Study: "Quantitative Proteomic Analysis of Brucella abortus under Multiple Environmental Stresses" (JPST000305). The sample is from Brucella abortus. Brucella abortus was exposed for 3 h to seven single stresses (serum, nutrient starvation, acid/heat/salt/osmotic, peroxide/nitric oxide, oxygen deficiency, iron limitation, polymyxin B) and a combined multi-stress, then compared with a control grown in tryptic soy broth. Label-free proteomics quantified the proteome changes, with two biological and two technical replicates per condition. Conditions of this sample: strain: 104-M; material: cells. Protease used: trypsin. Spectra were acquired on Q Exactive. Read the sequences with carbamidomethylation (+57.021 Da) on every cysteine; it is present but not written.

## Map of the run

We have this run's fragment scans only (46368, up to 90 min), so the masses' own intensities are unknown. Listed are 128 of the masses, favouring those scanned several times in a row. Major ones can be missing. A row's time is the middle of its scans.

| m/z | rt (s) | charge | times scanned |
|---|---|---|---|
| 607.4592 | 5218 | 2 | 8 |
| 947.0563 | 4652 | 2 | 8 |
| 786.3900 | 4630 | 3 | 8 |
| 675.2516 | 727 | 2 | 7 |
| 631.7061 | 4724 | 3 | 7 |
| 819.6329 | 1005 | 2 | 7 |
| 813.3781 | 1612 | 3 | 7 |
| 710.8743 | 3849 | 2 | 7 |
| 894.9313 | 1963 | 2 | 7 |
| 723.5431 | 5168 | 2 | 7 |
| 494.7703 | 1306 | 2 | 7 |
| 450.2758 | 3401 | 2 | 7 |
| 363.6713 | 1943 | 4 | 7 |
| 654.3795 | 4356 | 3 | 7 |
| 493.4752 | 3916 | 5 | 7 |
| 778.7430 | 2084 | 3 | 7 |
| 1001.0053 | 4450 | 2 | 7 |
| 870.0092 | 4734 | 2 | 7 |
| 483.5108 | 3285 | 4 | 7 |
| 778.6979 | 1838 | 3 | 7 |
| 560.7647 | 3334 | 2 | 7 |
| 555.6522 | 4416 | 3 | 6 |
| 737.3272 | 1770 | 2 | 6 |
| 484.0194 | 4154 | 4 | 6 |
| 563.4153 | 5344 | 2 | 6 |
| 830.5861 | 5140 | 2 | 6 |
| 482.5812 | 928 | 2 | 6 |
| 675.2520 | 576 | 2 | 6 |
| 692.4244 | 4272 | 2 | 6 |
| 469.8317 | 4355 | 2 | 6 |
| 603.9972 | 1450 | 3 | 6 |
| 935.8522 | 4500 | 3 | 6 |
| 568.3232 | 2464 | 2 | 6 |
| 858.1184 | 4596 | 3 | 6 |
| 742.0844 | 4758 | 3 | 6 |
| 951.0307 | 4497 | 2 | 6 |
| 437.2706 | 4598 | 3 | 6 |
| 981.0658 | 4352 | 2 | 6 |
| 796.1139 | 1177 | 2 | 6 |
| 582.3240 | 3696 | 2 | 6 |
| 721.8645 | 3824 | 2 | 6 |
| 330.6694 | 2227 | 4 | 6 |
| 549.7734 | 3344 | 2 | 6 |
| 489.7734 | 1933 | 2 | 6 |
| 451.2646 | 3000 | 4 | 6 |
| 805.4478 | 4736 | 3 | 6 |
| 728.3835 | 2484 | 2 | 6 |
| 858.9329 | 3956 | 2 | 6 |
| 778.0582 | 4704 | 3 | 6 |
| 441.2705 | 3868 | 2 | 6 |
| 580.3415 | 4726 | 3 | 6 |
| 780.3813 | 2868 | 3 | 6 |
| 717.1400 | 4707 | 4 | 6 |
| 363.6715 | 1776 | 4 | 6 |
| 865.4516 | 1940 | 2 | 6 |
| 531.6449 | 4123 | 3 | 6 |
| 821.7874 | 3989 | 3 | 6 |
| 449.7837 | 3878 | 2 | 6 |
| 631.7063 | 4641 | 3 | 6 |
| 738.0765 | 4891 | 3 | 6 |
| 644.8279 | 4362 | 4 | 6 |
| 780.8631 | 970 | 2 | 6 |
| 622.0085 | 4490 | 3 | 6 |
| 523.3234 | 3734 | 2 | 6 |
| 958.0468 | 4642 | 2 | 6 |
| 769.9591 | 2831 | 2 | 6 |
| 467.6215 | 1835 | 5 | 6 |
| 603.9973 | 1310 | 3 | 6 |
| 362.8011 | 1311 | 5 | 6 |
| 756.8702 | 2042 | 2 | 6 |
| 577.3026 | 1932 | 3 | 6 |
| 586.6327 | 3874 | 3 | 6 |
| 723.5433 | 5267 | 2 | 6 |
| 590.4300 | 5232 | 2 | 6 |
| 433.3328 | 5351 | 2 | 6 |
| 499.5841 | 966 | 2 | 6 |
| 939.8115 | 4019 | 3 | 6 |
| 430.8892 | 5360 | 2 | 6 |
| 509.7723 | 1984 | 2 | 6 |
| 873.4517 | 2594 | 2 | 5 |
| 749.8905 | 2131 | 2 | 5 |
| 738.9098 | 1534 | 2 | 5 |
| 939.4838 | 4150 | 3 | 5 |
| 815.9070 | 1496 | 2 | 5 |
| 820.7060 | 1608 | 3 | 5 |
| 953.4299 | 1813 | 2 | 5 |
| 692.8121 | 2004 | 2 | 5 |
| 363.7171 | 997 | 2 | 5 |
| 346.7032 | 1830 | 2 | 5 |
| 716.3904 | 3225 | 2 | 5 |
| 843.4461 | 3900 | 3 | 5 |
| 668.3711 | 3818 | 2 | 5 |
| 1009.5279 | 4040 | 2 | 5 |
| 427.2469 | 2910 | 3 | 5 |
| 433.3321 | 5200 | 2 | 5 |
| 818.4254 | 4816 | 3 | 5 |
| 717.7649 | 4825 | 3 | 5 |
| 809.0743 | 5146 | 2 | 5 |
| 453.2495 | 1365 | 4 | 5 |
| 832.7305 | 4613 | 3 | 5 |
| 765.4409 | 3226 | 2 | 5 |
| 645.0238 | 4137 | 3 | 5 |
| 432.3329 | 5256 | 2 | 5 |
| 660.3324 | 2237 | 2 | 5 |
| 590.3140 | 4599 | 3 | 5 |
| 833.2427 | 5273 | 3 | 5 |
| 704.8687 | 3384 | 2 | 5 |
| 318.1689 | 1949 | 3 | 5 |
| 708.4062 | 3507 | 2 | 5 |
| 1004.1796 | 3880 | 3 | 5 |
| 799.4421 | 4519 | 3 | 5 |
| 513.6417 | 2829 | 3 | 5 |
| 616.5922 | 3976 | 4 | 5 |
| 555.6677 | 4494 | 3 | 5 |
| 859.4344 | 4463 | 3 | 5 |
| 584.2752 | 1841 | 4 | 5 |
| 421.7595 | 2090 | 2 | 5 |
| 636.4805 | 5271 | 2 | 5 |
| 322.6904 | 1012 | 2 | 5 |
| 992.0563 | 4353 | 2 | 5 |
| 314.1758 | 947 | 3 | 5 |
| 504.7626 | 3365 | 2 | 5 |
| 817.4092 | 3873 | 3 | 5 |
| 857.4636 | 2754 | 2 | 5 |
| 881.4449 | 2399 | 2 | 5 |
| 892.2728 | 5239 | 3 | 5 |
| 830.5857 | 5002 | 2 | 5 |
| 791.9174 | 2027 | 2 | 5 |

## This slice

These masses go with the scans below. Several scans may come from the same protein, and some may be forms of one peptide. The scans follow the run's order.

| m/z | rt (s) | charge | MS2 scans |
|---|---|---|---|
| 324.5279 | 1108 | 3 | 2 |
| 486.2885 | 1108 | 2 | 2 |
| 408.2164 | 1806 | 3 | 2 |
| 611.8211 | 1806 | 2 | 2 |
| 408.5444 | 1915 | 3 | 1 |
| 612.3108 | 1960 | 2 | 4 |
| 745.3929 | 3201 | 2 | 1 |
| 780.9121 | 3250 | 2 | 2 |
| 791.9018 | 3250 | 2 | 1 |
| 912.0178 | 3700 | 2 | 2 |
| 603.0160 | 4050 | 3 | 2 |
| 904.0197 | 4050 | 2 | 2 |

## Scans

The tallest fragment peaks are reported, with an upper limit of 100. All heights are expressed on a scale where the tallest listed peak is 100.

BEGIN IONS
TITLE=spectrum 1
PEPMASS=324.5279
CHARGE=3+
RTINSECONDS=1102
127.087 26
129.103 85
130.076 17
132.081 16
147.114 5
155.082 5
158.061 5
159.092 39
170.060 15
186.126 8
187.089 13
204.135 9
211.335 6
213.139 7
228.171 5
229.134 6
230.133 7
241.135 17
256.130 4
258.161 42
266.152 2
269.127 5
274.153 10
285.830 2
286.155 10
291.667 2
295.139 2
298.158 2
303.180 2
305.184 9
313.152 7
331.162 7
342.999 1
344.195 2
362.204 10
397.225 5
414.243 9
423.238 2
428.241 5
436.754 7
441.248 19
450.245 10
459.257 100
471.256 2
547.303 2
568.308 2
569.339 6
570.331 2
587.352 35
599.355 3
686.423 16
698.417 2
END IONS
Fragment annotation: {"y1": 147.114, "y2": 204.135, "y3": 305.184, "y4": 362.204, "y5": 459.257, "y5++": 230.133, "y6": 587.352, "y7": 686.423, "y8++": 436.754, "b2": 286.155, "y1-H2O": 129.103, "y2-H2O": 186.126, "y4-H2O": 344.195, "y5-H2O": 441.248, "y6-H2O": 569.339, "y6-NH3": 570.331, "y8-NH3++": 428.241, "a2": 258.161, "int. PG-CO": 127.087, "int. PG": 155.082, "int. VK": 228.171, "int. PGT": 256.130, "int. PGTG": 313.152, "Imm-W": 159.092}
Rank 1: VWVKPGTGK [99%]

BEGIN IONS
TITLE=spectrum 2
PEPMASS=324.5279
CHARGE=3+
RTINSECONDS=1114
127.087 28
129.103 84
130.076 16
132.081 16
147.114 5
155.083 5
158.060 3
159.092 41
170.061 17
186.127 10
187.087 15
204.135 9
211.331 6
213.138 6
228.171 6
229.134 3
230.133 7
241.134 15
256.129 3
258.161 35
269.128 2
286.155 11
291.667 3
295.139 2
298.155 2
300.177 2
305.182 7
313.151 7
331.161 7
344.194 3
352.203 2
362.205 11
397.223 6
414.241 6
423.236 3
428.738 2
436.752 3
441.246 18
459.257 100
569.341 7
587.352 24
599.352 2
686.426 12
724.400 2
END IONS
Same precursor as scan 1 and at about the same time. The peaks in common include scan 1's y2, y3, y4, y5, y5++, y6, y7 and y8++.
Fragment annotation: {"y1": 147.114, "y2": 204.135, "y3": 305.182, "y4": 362.205, "y5": 459.257, "y5++": 230.133, "y6": 587.352, "y7": 686.426, "y8++": 436.752, "b2": 286.155, "y1-H2O": 129.103, "y4-H2O": 344.194, "y5-H2O": 441.246, "y6-H2O": 569.341, "a2": 258.161, "int. PG-CO": 127.087, "int. PG": 155.083, "int. VK": 228.171, "int. PGT": 256.129, "int. PGTG": 313.151, "Imm-W": 159.092}
Rank 1: VWVKPGTGK [99%]

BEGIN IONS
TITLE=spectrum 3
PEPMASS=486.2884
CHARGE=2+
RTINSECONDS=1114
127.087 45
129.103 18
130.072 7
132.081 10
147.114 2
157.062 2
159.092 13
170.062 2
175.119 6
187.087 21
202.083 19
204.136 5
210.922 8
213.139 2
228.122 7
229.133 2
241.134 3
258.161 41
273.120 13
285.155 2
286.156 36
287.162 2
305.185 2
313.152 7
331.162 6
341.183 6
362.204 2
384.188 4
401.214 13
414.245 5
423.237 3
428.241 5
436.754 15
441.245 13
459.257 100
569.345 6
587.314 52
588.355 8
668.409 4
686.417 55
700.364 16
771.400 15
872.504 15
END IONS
Same neutral mass as scan 1, at another charge and at about the same time. The peaks in common include scan 1's b2, y1, y2, y3, y4, y5, y7 and y8++.
Fragment annotation: {"y1": 147.114, "y2": 204.136, "y3": 305.185, "y4": 362.204, "y5": 459.257, "y7": 686.417, "y8": 872.504, "y8++": 436.754, "b2": 286.156, "y1-H2O": 129.103, "y5-H2O": 441.245, "y6-H2O": 569.345, "y7-H2O": 668.409, "y8-NH3++": 428.241, "a2": 258.161, "int. PGTG": 313.152, "Imm-W": 159.092}
Rank 1: VWVKPGTGK [99%]

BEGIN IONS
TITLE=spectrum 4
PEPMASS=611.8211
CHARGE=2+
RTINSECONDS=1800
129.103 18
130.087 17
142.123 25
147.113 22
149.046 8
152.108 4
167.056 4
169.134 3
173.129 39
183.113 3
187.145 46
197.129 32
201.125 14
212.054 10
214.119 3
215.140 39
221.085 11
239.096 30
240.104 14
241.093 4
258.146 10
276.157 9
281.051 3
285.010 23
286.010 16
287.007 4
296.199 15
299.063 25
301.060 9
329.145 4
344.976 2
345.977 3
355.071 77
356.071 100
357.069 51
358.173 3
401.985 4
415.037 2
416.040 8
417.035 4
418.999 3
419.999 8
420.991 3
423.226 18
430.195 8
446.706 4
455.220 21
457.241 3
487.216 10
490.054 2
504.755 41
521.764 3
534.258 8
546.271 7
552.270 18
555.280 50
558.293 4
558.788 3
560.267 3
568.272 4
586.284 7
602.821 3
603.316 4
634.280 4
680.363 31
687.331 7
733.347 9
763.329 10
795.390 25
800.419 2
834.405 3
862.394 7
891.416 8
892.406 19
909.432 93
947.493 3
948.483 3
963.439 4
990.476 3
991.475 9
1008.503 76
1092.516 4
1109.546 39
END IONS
Fragment annotation: {"y1": 147.113, "y2": 276.157, "y3": 423.226, "y4": 552.270, "y5": 680.363, "y6": 795.390, "y7": 909.432, "y7++": 455.220, "y8": 1008.503, "y8++": 504.755, "y9": 1109.546, "y9++": 555.280, "b2": 215.140, "b7": 800.419, "b8": 947.493, "y1-H2O": 129.103, "y1-NH3": 130.087, "y2-H2O": 258.146, "y4-H2O": 534.258, "y7-H2O": 891.416, "y7-NH3": 892.406, "y7-NH3++": 446.706, "y8-NH3": 991.475, "y9-NH3": 1092.516, "y9-H2O++": 546.271, "b2-H2O": 197.129, "b3-H2O": 296.199, "a2": 187.145, "parent-H2O++": 602.821, "int. TV-CO": 173.129, "int. TV-H2O": 183.113, "int. TV": 201.125, "int. VN": 214.119, "int. VND": 329.145, "int. NDK": 358.173, "int. TVND": 430.195, "int. VNDK": 457.241, "int. NDKE": 487.216}
Rank 1: ITVNDKEFEK [99%]

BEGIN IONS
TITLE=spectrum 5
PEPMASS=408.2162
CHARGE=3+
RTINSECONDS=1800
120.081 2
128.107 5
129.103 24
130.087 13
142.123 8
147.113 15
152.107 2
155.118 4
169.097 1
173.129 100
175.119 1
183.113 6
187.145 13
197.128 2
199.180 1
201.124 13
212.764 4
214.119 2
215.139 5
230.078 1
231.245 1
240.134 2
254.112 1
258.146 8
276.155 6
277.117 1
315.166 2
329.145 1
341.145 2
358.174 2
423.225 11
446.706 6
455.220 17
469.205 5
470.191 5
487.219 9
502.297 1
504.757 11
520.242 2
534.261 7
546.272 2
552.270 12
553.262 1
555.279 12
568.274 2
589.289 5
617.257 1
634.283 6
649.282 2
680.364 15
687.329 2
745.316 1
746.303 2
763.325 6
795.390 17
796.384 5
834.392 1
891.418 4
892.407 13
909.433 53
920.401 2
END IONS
The same neutral mass as scan 4, at another charge and at about the same time. The peaks in common include that scan's y3, y4, y5, y6, y7, y7++, y8++ and y9++.
Fragment annotation: {"y1": 147.113, "y2": 276.155, "y3": 423.225, "y4": 552.270, "y5": 680.364, "y6": 795.390, "y7": 909.433, "y7++": 455.220, "y8++": 504.757, "y9++": 555.279, "b2": 215.139, "y1-H2O": 129.103, "y1-NH3": 130.087, "y2-H2O": 258.146, "y4-H2O": 534.261, "y7-H2O": 891.418, "y7-NH3": 892.407, "y7-NH3++": 446.706, "y9-H2O++": 546.272, "b2-H2O": 197.128, "a2": 187.145, "int. TV-CO": 173.129, "int. TV-H2O": 183.113, "int. TV": 201.124, "int. VN": 214.119, "int. ND": 230.078, "int. EF": 277.117, "int. TVN": 315.166, "int. VND": 329.145, "int. NDK": 358.174, "int. NDKE": 487.219, "int. DKEF": 520.242, "Imm-F": 120.081}
Rank 1: ITVNDKEFEK [99%]

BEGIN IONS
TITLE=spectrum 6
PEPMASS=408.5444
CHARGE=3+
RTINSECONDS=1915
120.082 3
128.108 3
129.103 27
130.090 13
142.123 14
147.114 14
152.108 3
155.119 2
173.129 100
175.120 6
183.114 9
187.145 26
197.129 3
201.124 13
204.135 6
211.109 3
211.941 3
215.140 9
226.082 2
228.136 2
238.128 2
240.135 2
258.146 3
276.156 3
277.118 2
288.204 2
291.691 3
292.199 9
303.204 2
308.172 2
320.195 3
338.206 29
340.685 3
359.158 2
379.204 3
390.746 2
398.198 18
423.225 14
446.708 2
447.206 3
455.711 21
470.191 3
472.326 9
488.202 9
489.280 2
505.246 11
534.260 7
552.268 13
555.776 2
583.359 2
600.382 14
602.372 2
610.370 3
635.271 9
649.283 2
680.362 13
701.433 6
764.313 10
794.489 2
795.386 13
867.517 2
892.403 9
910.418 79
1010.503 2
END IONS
Relative to scan 4, the neutral mass is about 0.98 Da heavier. The peaks in common include scan 4's b2, y1, y2, y3, y4, y5 and y6. Moved by the same mass, divided by the ion's charge: that scan's y7 to 910.418, y7++ to 455.711, y8++ to 505.246, y9++ to 555.776.
Fragment annotation: {"y1": 147.114, "y2": 276.156, "y3": 423.225, "y4": 552.268, "y5": 680.362, "y5++": 340.685, "y6": 795.386, "y6++": 398.198, "y7": 910.418, "y7++": 455.711, "y8++": 505.246, "y9++": 555.776, "b2": 215.140, "y1-H2O": 129.103, "y2-H2O": 258.146, "y4-H2O": 534.260, "y7-H2O": 892.403, "y7-H2O++": 446.708, "b2-H2O": 197.129, "a2": 187.145, "int. TV-CO": 173.129, "int. TV-H2O": 183.114, "int. TV": 201.124, "int. EF": 277.118, "int. N[+0.9840]DK": 359.158, "int. N[+0.9840]DKE": 488.202, "Imm-F": 120.082}
Rank 1: ITVN[+0.9840]DKEFEK [99%]

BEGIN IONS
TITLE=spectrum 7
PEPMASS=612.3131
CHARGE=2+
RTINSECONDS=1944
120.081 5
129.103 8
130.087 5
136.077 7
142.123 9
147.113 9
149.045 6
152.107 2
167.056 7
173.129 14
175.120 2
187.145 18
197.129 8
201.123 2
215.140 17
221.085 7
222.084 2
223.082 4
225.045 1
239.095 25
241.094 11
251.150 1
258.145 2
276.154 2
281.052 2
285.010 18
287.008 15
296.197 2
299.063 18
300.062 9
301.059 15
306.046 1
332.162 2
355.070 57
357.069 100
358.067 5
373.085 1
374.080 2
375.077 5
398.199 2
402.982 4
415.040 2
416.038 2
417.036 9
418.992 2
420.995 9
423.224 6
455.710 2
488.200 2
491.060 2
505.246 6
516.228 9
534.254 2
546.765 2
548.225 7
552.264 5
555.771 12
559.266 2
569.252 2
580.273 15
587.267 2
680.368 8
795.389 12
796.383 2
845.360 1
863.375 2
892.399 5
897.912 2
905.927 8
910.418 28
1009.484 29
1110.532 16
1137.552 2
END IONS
The same neutral mass as scan 6, in a different charge state and at about the same time. Shared peaks include that scan's y4, y5, y6, y6++, y7, y7++, y8++ and y9++.
Fragment annotation: {"y1": 147.113, "y2": 276.154, "y3": 423.224, "y4": 552.264, "y5": 680.368, "y6": 795.389, "y6++": 398.199, "y7": 910.418, "y7++": 455.710, "y8": 1009.484, "y8++": 505.246, "y9": 1110.532, "y9++": 555.771, "b2": 215.140, "y1-H2O": 129.103, "y1-NH3": 130.087, "y2-H2O": 258.145, "y4-H2O": 534.254, "y7-H2O": 892.399, "y9-H2O++": 546.765, "b2-H2O": 197.129, "b3-H2O": 296.197, "a2": 187.145, "int. N[+0.9840]DKE": 488.200, "Imm-F": 120.081}
Rank 1: ITVN[+0.9840]DKEFEK [99%]

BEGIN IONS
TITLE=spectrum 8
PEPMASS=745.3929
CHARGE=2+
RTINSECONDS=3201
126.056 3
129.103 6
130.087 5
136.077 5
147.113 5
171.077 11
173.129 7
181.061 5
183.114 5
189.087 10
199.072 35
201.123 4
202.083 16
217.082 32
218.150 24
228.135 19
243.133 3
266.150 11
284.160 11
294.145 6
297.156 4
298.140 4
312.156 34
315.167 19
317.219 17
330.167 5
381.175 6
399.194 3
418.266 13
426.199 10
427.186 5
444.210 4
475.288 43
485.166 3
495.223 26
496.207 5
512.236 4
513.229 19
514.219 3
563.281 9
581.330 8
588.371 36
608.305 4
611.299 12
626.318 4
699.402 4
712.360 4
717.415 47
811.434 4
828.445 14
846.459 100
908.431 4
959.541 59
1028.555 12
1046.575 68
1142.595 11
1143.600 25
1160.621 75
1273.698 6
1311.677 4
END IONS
Fragment annotation: {"y1": 147.113, "y2": 218.150, "y3": 317.219, "y4": 418.266, "y5": 475.288, "y6": 588.371, "y7": 717.415, "y8": 846.459, "y9": 959.541, "y10": 1046.575, "y11": 1160.621, "y12": 1273.698, "b2": 217.082, "b3": 330.167, "b4": 444.210, "y1-H2O": 129.103, "y1-NH3": 130.087, "y2-NH3": 201.123, "y7-H2O": 699.402, "y8-H2O": 828.445, "y10-H2O": 1028.555, "y11-NH3": 1143.600, "b2-H2O": 199.072, "b3-H2O": 312.156, "b4-H2O": 426.199, "b4-NH3": 427.186, "b5-H2O": 513.229, "b5-NH3": 514.219, "b6-H2O": 626.318, "a2": 189.087, "int. NS": 202.083, "int. IN": 228.135, "int. LE": 243.133, "int. SIN-H2O": 297.156, "int. SIN": 315.167}
Rank 1: ESINSLEELGTVAK [99%]

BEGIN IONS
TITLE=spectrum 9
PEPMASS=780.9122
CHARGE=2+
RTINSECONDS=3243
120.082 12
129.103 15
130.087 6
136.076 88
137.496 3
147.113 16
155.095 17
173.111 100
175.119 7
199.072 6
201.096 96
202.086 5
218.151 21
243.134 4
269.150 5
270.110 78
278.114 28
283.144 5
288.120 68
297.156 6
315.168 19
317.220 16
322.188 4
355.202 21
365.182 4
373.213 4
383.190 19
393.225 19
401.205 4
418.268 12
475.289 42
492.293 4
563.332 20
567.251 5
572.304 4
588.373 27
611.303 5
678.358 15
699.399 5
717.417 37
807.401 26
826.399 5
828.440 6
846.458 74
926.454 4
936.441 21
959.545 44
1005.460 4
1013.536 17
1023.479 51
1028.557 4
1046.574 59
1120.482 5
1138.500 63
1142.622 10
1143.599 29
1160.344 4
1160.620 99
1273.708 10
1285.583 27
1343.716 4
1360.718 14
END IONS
Against scan 8, this peptide measures about 71.04 Da heavier. Shared peaks include that scan's y5, y6, y7, y8, y9, y10, y11 and y12. Moved by the same mass: that scan's b2 to 288.120 (b3 here), b3 to 401.205 (b4 here).
Fragment annotation: {"y1": 147.113, "y2": 218.151, "y3": 317.220, "y4": 418.268, "y5": 475.289, "y6": 588.373, "y7": 717.417, "y8": 846.458, "y9": 959.545, "y10": 1046.574, "y11": 1160.620, "y12": 1273.708, "b3": 288.120, "b4": 401.205, "y1-H2O": 129.103, "y1-NH3": 130.087, "y7-H2O": 699.399, "y10-H2O": 1028.557, "y11-H2O": 1142.622, "y11-NH3": 1143.599, "y11-NH3++": 572.304, "y13-NH3": 1343.716, "b3-H2O": 270.110, "b4-H2O": 383.190, "b8-H2O": 826.399, "int. LE": 243.134, "int. SIN-H2O": 297.156, "int. SIN": 315.168}
Rank 1: AESINSLEELGTVAK [99%]
Looks chimeric with: GGYFDSEEDAVAFR, 2+, precursor 781.84. Ions: y1 175.119, b3 278.114, y2 322.188, y3 393.225, y4 492.293, y5 563.332, y6 678.358, y7 807.401, y8 936.441, y9 1023.479, y10 1138.500

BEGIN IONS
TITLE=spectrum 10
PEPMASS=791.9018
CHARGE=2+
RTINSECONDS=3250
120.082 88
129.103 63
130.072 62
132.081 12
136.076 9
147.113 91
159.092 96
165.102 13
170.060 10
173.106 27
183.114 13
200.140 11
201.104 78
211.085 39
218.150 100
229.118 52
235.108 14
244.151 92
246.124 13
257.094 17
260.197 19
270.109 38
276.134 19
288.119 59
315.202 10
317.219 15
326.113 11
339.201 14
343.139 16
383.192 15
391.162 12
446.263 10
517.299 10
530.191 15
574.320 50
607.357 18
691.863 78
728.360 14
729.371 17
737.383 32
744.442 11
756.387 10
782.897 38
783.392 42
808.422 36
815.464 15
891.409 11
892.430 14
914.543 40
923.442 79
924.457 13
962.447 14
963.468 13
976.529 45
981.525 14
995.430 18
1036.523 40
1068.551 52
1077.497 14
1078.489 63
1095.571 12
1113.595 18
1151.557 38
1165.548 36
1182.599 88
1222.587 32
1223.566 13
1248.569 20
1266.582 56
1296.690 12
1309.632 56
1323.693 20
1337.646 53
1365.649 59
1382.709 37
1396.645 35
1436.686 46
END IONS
Relative to scan 9, the neutral mass is about 21.98 Da heavier. Recurring here: that scan's b3, y1, y2 and y3. Shifted by that mass: scan 9's y9 to 981.525, y10 to 1068.551, y11 to 1182.599.
Fragment annotation: {"y1": 147.113, "y2": 218.150, "y3": 317.219, "y9": 981.525, "y10": 1068.551, "y11": 1182.599, "y13": 1382.709, "y13++": 691.863, "y14++": 756.387, "b3": 288.119, "b9": 995.430, "b11": 1165.548, "b12": 1266.582, "b13": 1365.649, "b14": 1436.686, "y1-H2O": 129.103, "y2-H2O": 200.140, "b3-H2O": 270.109, "b4-H2O": 383.192, "b12-H2O": 1248.569, "parent-H2O++": 782.897, "parent-NH3++": 783.392}
Rank 1: AESINSLEELGTVAK + a sodium ion in place of a proton (+21.982 Da) (site open) [90%]

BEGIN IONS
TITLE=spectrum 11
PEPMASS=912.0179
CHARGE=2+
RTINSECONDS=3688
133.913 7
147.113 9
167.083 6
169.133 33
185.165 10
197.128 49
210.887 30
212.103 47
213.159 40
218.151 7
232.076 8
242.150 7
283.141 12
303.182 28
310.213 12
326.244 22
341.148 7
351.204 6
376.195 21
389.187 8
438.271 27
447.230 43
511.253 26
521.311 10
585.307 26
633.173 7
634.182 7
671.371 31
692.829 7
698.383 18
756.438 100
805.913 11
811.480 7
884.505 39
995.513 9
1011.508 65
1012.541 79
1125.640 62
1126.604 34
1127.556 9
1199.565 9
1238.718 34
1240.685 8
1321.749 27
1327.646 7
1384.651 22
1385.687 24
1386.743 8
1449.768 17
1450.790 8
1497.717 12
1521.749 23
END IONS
Fragment annotation: {"y3": 376.195, "y4": 447.230, "y7": 756.438, "y8": 884.505, "y10": 1125.640, "y11": 1238.718, "b2": 197.128, "b3": 310.213, "b4": 438.271, "b5": 585.307, "b6": 698.383, "b7": 811.480, "b5-CH4SO": 521.311, "a2": 169.133, "int. VL-CO": 185.165, "int. VL": 213.159, "int. LQ": 242.150, "int. LQM[+15.9949]": 389.187}
Rank 1: PVLQM[+15.9949]ILQQPIVASNR [99%]

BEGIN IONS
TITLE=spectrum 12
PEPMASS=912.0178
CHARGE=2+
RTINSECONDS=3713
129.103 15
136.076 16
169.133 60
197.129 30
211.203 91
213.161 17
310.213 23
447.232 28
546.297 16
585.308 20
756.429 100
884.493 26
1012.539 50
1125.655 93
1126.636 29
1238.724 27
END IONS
The same precursor as scan 11 and at about the same time. Shared peaks include that scan's b2, b3, b5, y4, y7, y8, y10 and y11.
Fragment annotation: {"y4": 447.232, "y5": 546.297, "y7": 756.429, "y8": 884.493, "y9": 1012.539, "y10": 1125.655, "y11": 1238.724, "b2": 197.129, "b3": 310.213, "b5": 585.308, "a2": 169.133, "int. VL": 213.161}
Rank 1: PVLQM[+15.9949]ILQQPIVASNR [99%]

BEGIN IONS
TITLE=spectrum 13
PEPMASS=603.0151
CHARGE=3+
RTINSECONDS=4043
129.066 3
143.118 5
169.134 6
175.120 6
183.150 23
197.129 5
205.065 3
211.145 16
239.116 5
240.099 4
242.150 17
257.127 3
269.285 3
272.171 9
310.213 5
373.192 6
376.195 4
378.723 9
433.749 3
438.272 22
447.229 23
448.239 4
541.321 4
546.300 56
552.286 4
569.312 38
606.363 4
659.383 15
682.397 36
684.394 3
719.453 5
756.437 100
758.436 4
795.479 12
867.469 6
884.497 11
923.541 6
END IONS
Relative to scan 12, this peptide measures about 16.00 Da lighter. Shared peaks include scan 12's b2, b3, y4, y5, y7 and y8. Moved by the same mass: that scan's b5 to 569.312.
Fragment annotation: {"y1": 175.120, "y3": 376.195, "y4": 447.229, "y5": 546.300, "y6": 659.383, "y7": 756.437, "y7++": 378.723, "y8": 884.497, "b2": 197.129, "b3": 310.213, "b4": 438.272, "b5": 569.312, "b6": 682.397, "b7": 795.479, "b8": 923.541, "y8-NH3": 867.469, "y8-H2O++": 433.749, "b5-NH3": 552.286, "a2": 169.134, "a5": 541.321, "int. PI-CO": 183.150, "int. PI": 211.145, "int. LQ": 242.150, "int. QQ": 257.127, "int. LQM": 373.192}
Rank 1: PVLQMILQQPIVASNR [99%]

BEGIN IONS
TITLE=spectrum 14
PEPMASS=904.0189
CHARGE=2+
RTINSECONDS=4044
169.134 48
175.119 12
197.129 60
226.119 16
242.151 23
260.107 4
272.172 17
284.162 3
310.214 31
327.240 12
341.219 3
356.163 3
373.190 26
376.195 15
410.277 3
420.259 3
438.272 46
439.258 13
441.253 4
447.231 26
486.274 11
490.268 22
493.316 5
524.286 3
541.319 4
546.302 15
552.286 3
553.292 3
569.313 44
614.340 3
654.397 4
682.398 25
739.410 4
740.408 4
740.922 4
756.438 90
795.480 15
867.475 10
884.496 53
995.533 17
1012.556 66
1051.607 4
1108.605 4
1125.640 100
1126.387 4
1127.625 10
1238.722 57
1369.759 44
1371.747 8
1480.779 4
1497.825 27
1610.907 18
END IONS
Same neutral mass as scan 13, in a different charge state and at about the same time. Shared peaks include scan 13's b6, b7, y1, y3, y4, y5, y7 and y8.
Fragment annotation: {"y1": 175.119, "y3": 376.195, "y4": 447.231, "y5": 546.302, "y7": 756.438, "y8": 884.496, "y9": 1012.556, "y10": 1125.640, "y11": 1238.722, "y12": 1369.759, "y13": 1497.825, "y14": 1610.907, "b2": 197.129, "b3": 310.214, "b4": 438.272, "b5": 569.313, "b6": 682.398, "b7": 795.480, "b9": 1051.607, "y7-NH3": 739.410, "y8-NH3": 867.475, "y9-NH3": 995.533, "y10-NH3": 1108.605, "y13-H2O++": 740.408, "b4-H2O": 420.259, "b5-NH3": 552.286, "a2": 169.134, "a4": 410.277, "a5": 541.319, "int. QP": 226.119, "int. LQ": 242.151, "int. QM": 260.107, "int. VLQ": 341.219, "int. LQM": 373.190, "int. LQMI": 486.274}
Rank 1: PVLQMILQQPIVASNR [99%]

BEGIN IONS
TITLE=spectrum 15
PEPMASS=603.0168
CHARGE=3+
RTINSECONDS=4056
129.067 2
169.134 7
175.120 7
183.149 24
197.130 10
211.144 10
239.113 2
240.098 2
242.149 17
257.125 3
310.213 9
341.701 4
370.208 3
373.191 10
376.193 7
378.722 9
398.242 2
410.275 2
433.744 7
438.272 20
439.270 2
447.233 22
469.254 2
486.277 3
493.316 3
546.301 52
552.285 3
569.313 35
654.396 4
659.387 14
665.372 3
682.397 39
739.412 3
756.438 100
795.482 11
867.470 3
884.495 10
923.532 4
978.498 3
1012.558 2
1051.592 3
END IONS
Same precursor as scan 13 and at about the same time. Recurring here: scan 13's y1, y3, y4, y5, y6, y7, y7++ and y8.
Fragment annotation: {"y1": 175.120, "y3": 376.193, "y4": 447.233, "y5": 546.301, "y6": 659.387, "y7": 756.438, "y7++": 378.722, "y8": 884.495, "y9": 1012.558, "b2": 197.130, "b3": 310.213, "b4": 438.272, "b5": 569.313, "b6": 682.397, "b7": 795.482, "b8": 923.532, "b9": 1051.592, "y7-NH3": 739.412, "y7-NH3++": 370.208, "y8-NH3": 867.470, "y8-H2O++": 433.744, "b5-NH3": 552.285, "b6-NH3": 665.372, "a2": 169.134, "a4": 410.275, "int. PI-CO": 183.149, "int. PI": 211.144, "int. LQ": 242.149, "int. QQ": 257.125, "int. LQM": 373.191, "int. LQMI": 486.277}
Rank 1: PVLQMILQQPIVASNR [99%]

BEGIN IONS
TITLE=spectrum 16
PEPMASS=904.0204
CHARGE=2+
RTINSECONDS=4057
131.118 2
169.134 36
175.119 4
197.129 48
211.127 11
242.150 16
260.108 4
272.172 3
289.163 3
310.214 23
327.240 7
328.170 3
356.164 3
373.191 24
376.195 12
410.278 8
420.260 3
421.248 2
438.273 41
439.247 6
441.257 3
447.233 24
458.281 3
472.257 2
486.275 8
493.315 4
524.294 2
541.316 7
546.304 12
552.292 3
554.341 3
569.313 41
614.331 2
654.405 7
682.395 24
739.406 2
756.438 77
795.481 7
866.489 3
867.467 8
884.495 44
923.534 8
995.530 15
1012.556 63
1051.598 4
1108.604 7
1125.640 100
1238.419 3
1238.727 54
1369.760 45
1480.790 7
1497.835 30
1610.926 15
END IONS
The same neutral mass as scan 15, at another charge and at about the same time. The peaks in common include that scan's b9, y1, y3, y4, y5, y7, y8 and y9.
Fragment annotation: {"y1": 175.119, "y2": 289.163, "y3": 376.195, "y4": 447.233, "y5": 546.304, "y7": 756.438, "y8": 884.495, "y9": 1012.556, "y10": 1125.640, "y11": 1238.727, "y12": 1369.760, "y13": 1497.835, "y14": 1610.926, "b2": 197.129, "b3": 310.214, "b4": 438.273, "b5": 569.313, "b6": 682.395, "b7": 795.481, "b8": 923.534, "b9": 1051.598, "y7-NH3": 739.406, "y8-H2O": 866.489, "y8-NH3": 867.467, "y9-NH3": 995.530, "y10-NH3": 1108.604, "y13-NH3": 1480.790, "b4-H2O": 420.260, "b4-NH3": 421.248, "b5-NH3": 552.292, "a2": 169.134, "a4": 410.278, "a5": 541.316, "a6": 654.405, "int. LQ": 242.150, "int. QM": 260.108, "int. LQM": 373.191, "int. VLQM": 472.257, "int. LQMI": 486.275}
Rank 1: PVLQMILQQPIVASNR [99%]

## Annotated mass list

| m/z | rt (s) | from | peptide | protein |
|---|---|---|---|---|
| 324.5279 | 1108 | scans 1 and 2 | VWVKPGTGK | rpsI |
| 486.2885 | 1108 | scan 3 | VWVKPGTGK | rpsI |
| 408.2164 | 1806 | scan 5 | ITVNDKEFEK | rpsI |
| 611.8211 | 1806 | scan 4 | ITVNDKEFEK | rpsI |
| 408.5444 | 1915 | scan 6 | ITVN[+0.9840]DKEFEK | rpsI |
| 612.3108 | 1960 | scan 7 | ITVN[+0.9840]DKEFEK | rpsI |
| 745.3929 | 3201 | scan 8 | ESINSLEELGTVAK | rpsI |
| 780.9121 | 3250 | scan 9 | AESINSLEELGTVAK | rpsI |
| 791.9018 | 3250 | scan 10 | AESINSLEELGTVAK with a sodium ion in place of a proton (+21.982 Da) (unlocalised) | rpsI |
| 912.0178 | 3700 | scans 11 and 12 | PVLQM[+15.9949]ILQQPIVASNR | rpsI |
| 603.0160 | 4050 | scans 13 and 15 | PVLQMILQQPIVASNR | rpsI |
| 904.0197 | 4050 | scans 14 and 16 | PVLQMILQQPIVASNR | rpsI |

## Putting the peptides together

- Scans 1, 2, 3, 4, 5, 6, 7, 8, 9, 10, 11, 12, 13, 14, 15 and 16: 5 peptides of Small ribosomal subunit protein uS9 (rpsI, Q57DW2). These scans cover residues 2-16, 47-65 and 70-85 of its 158 residues.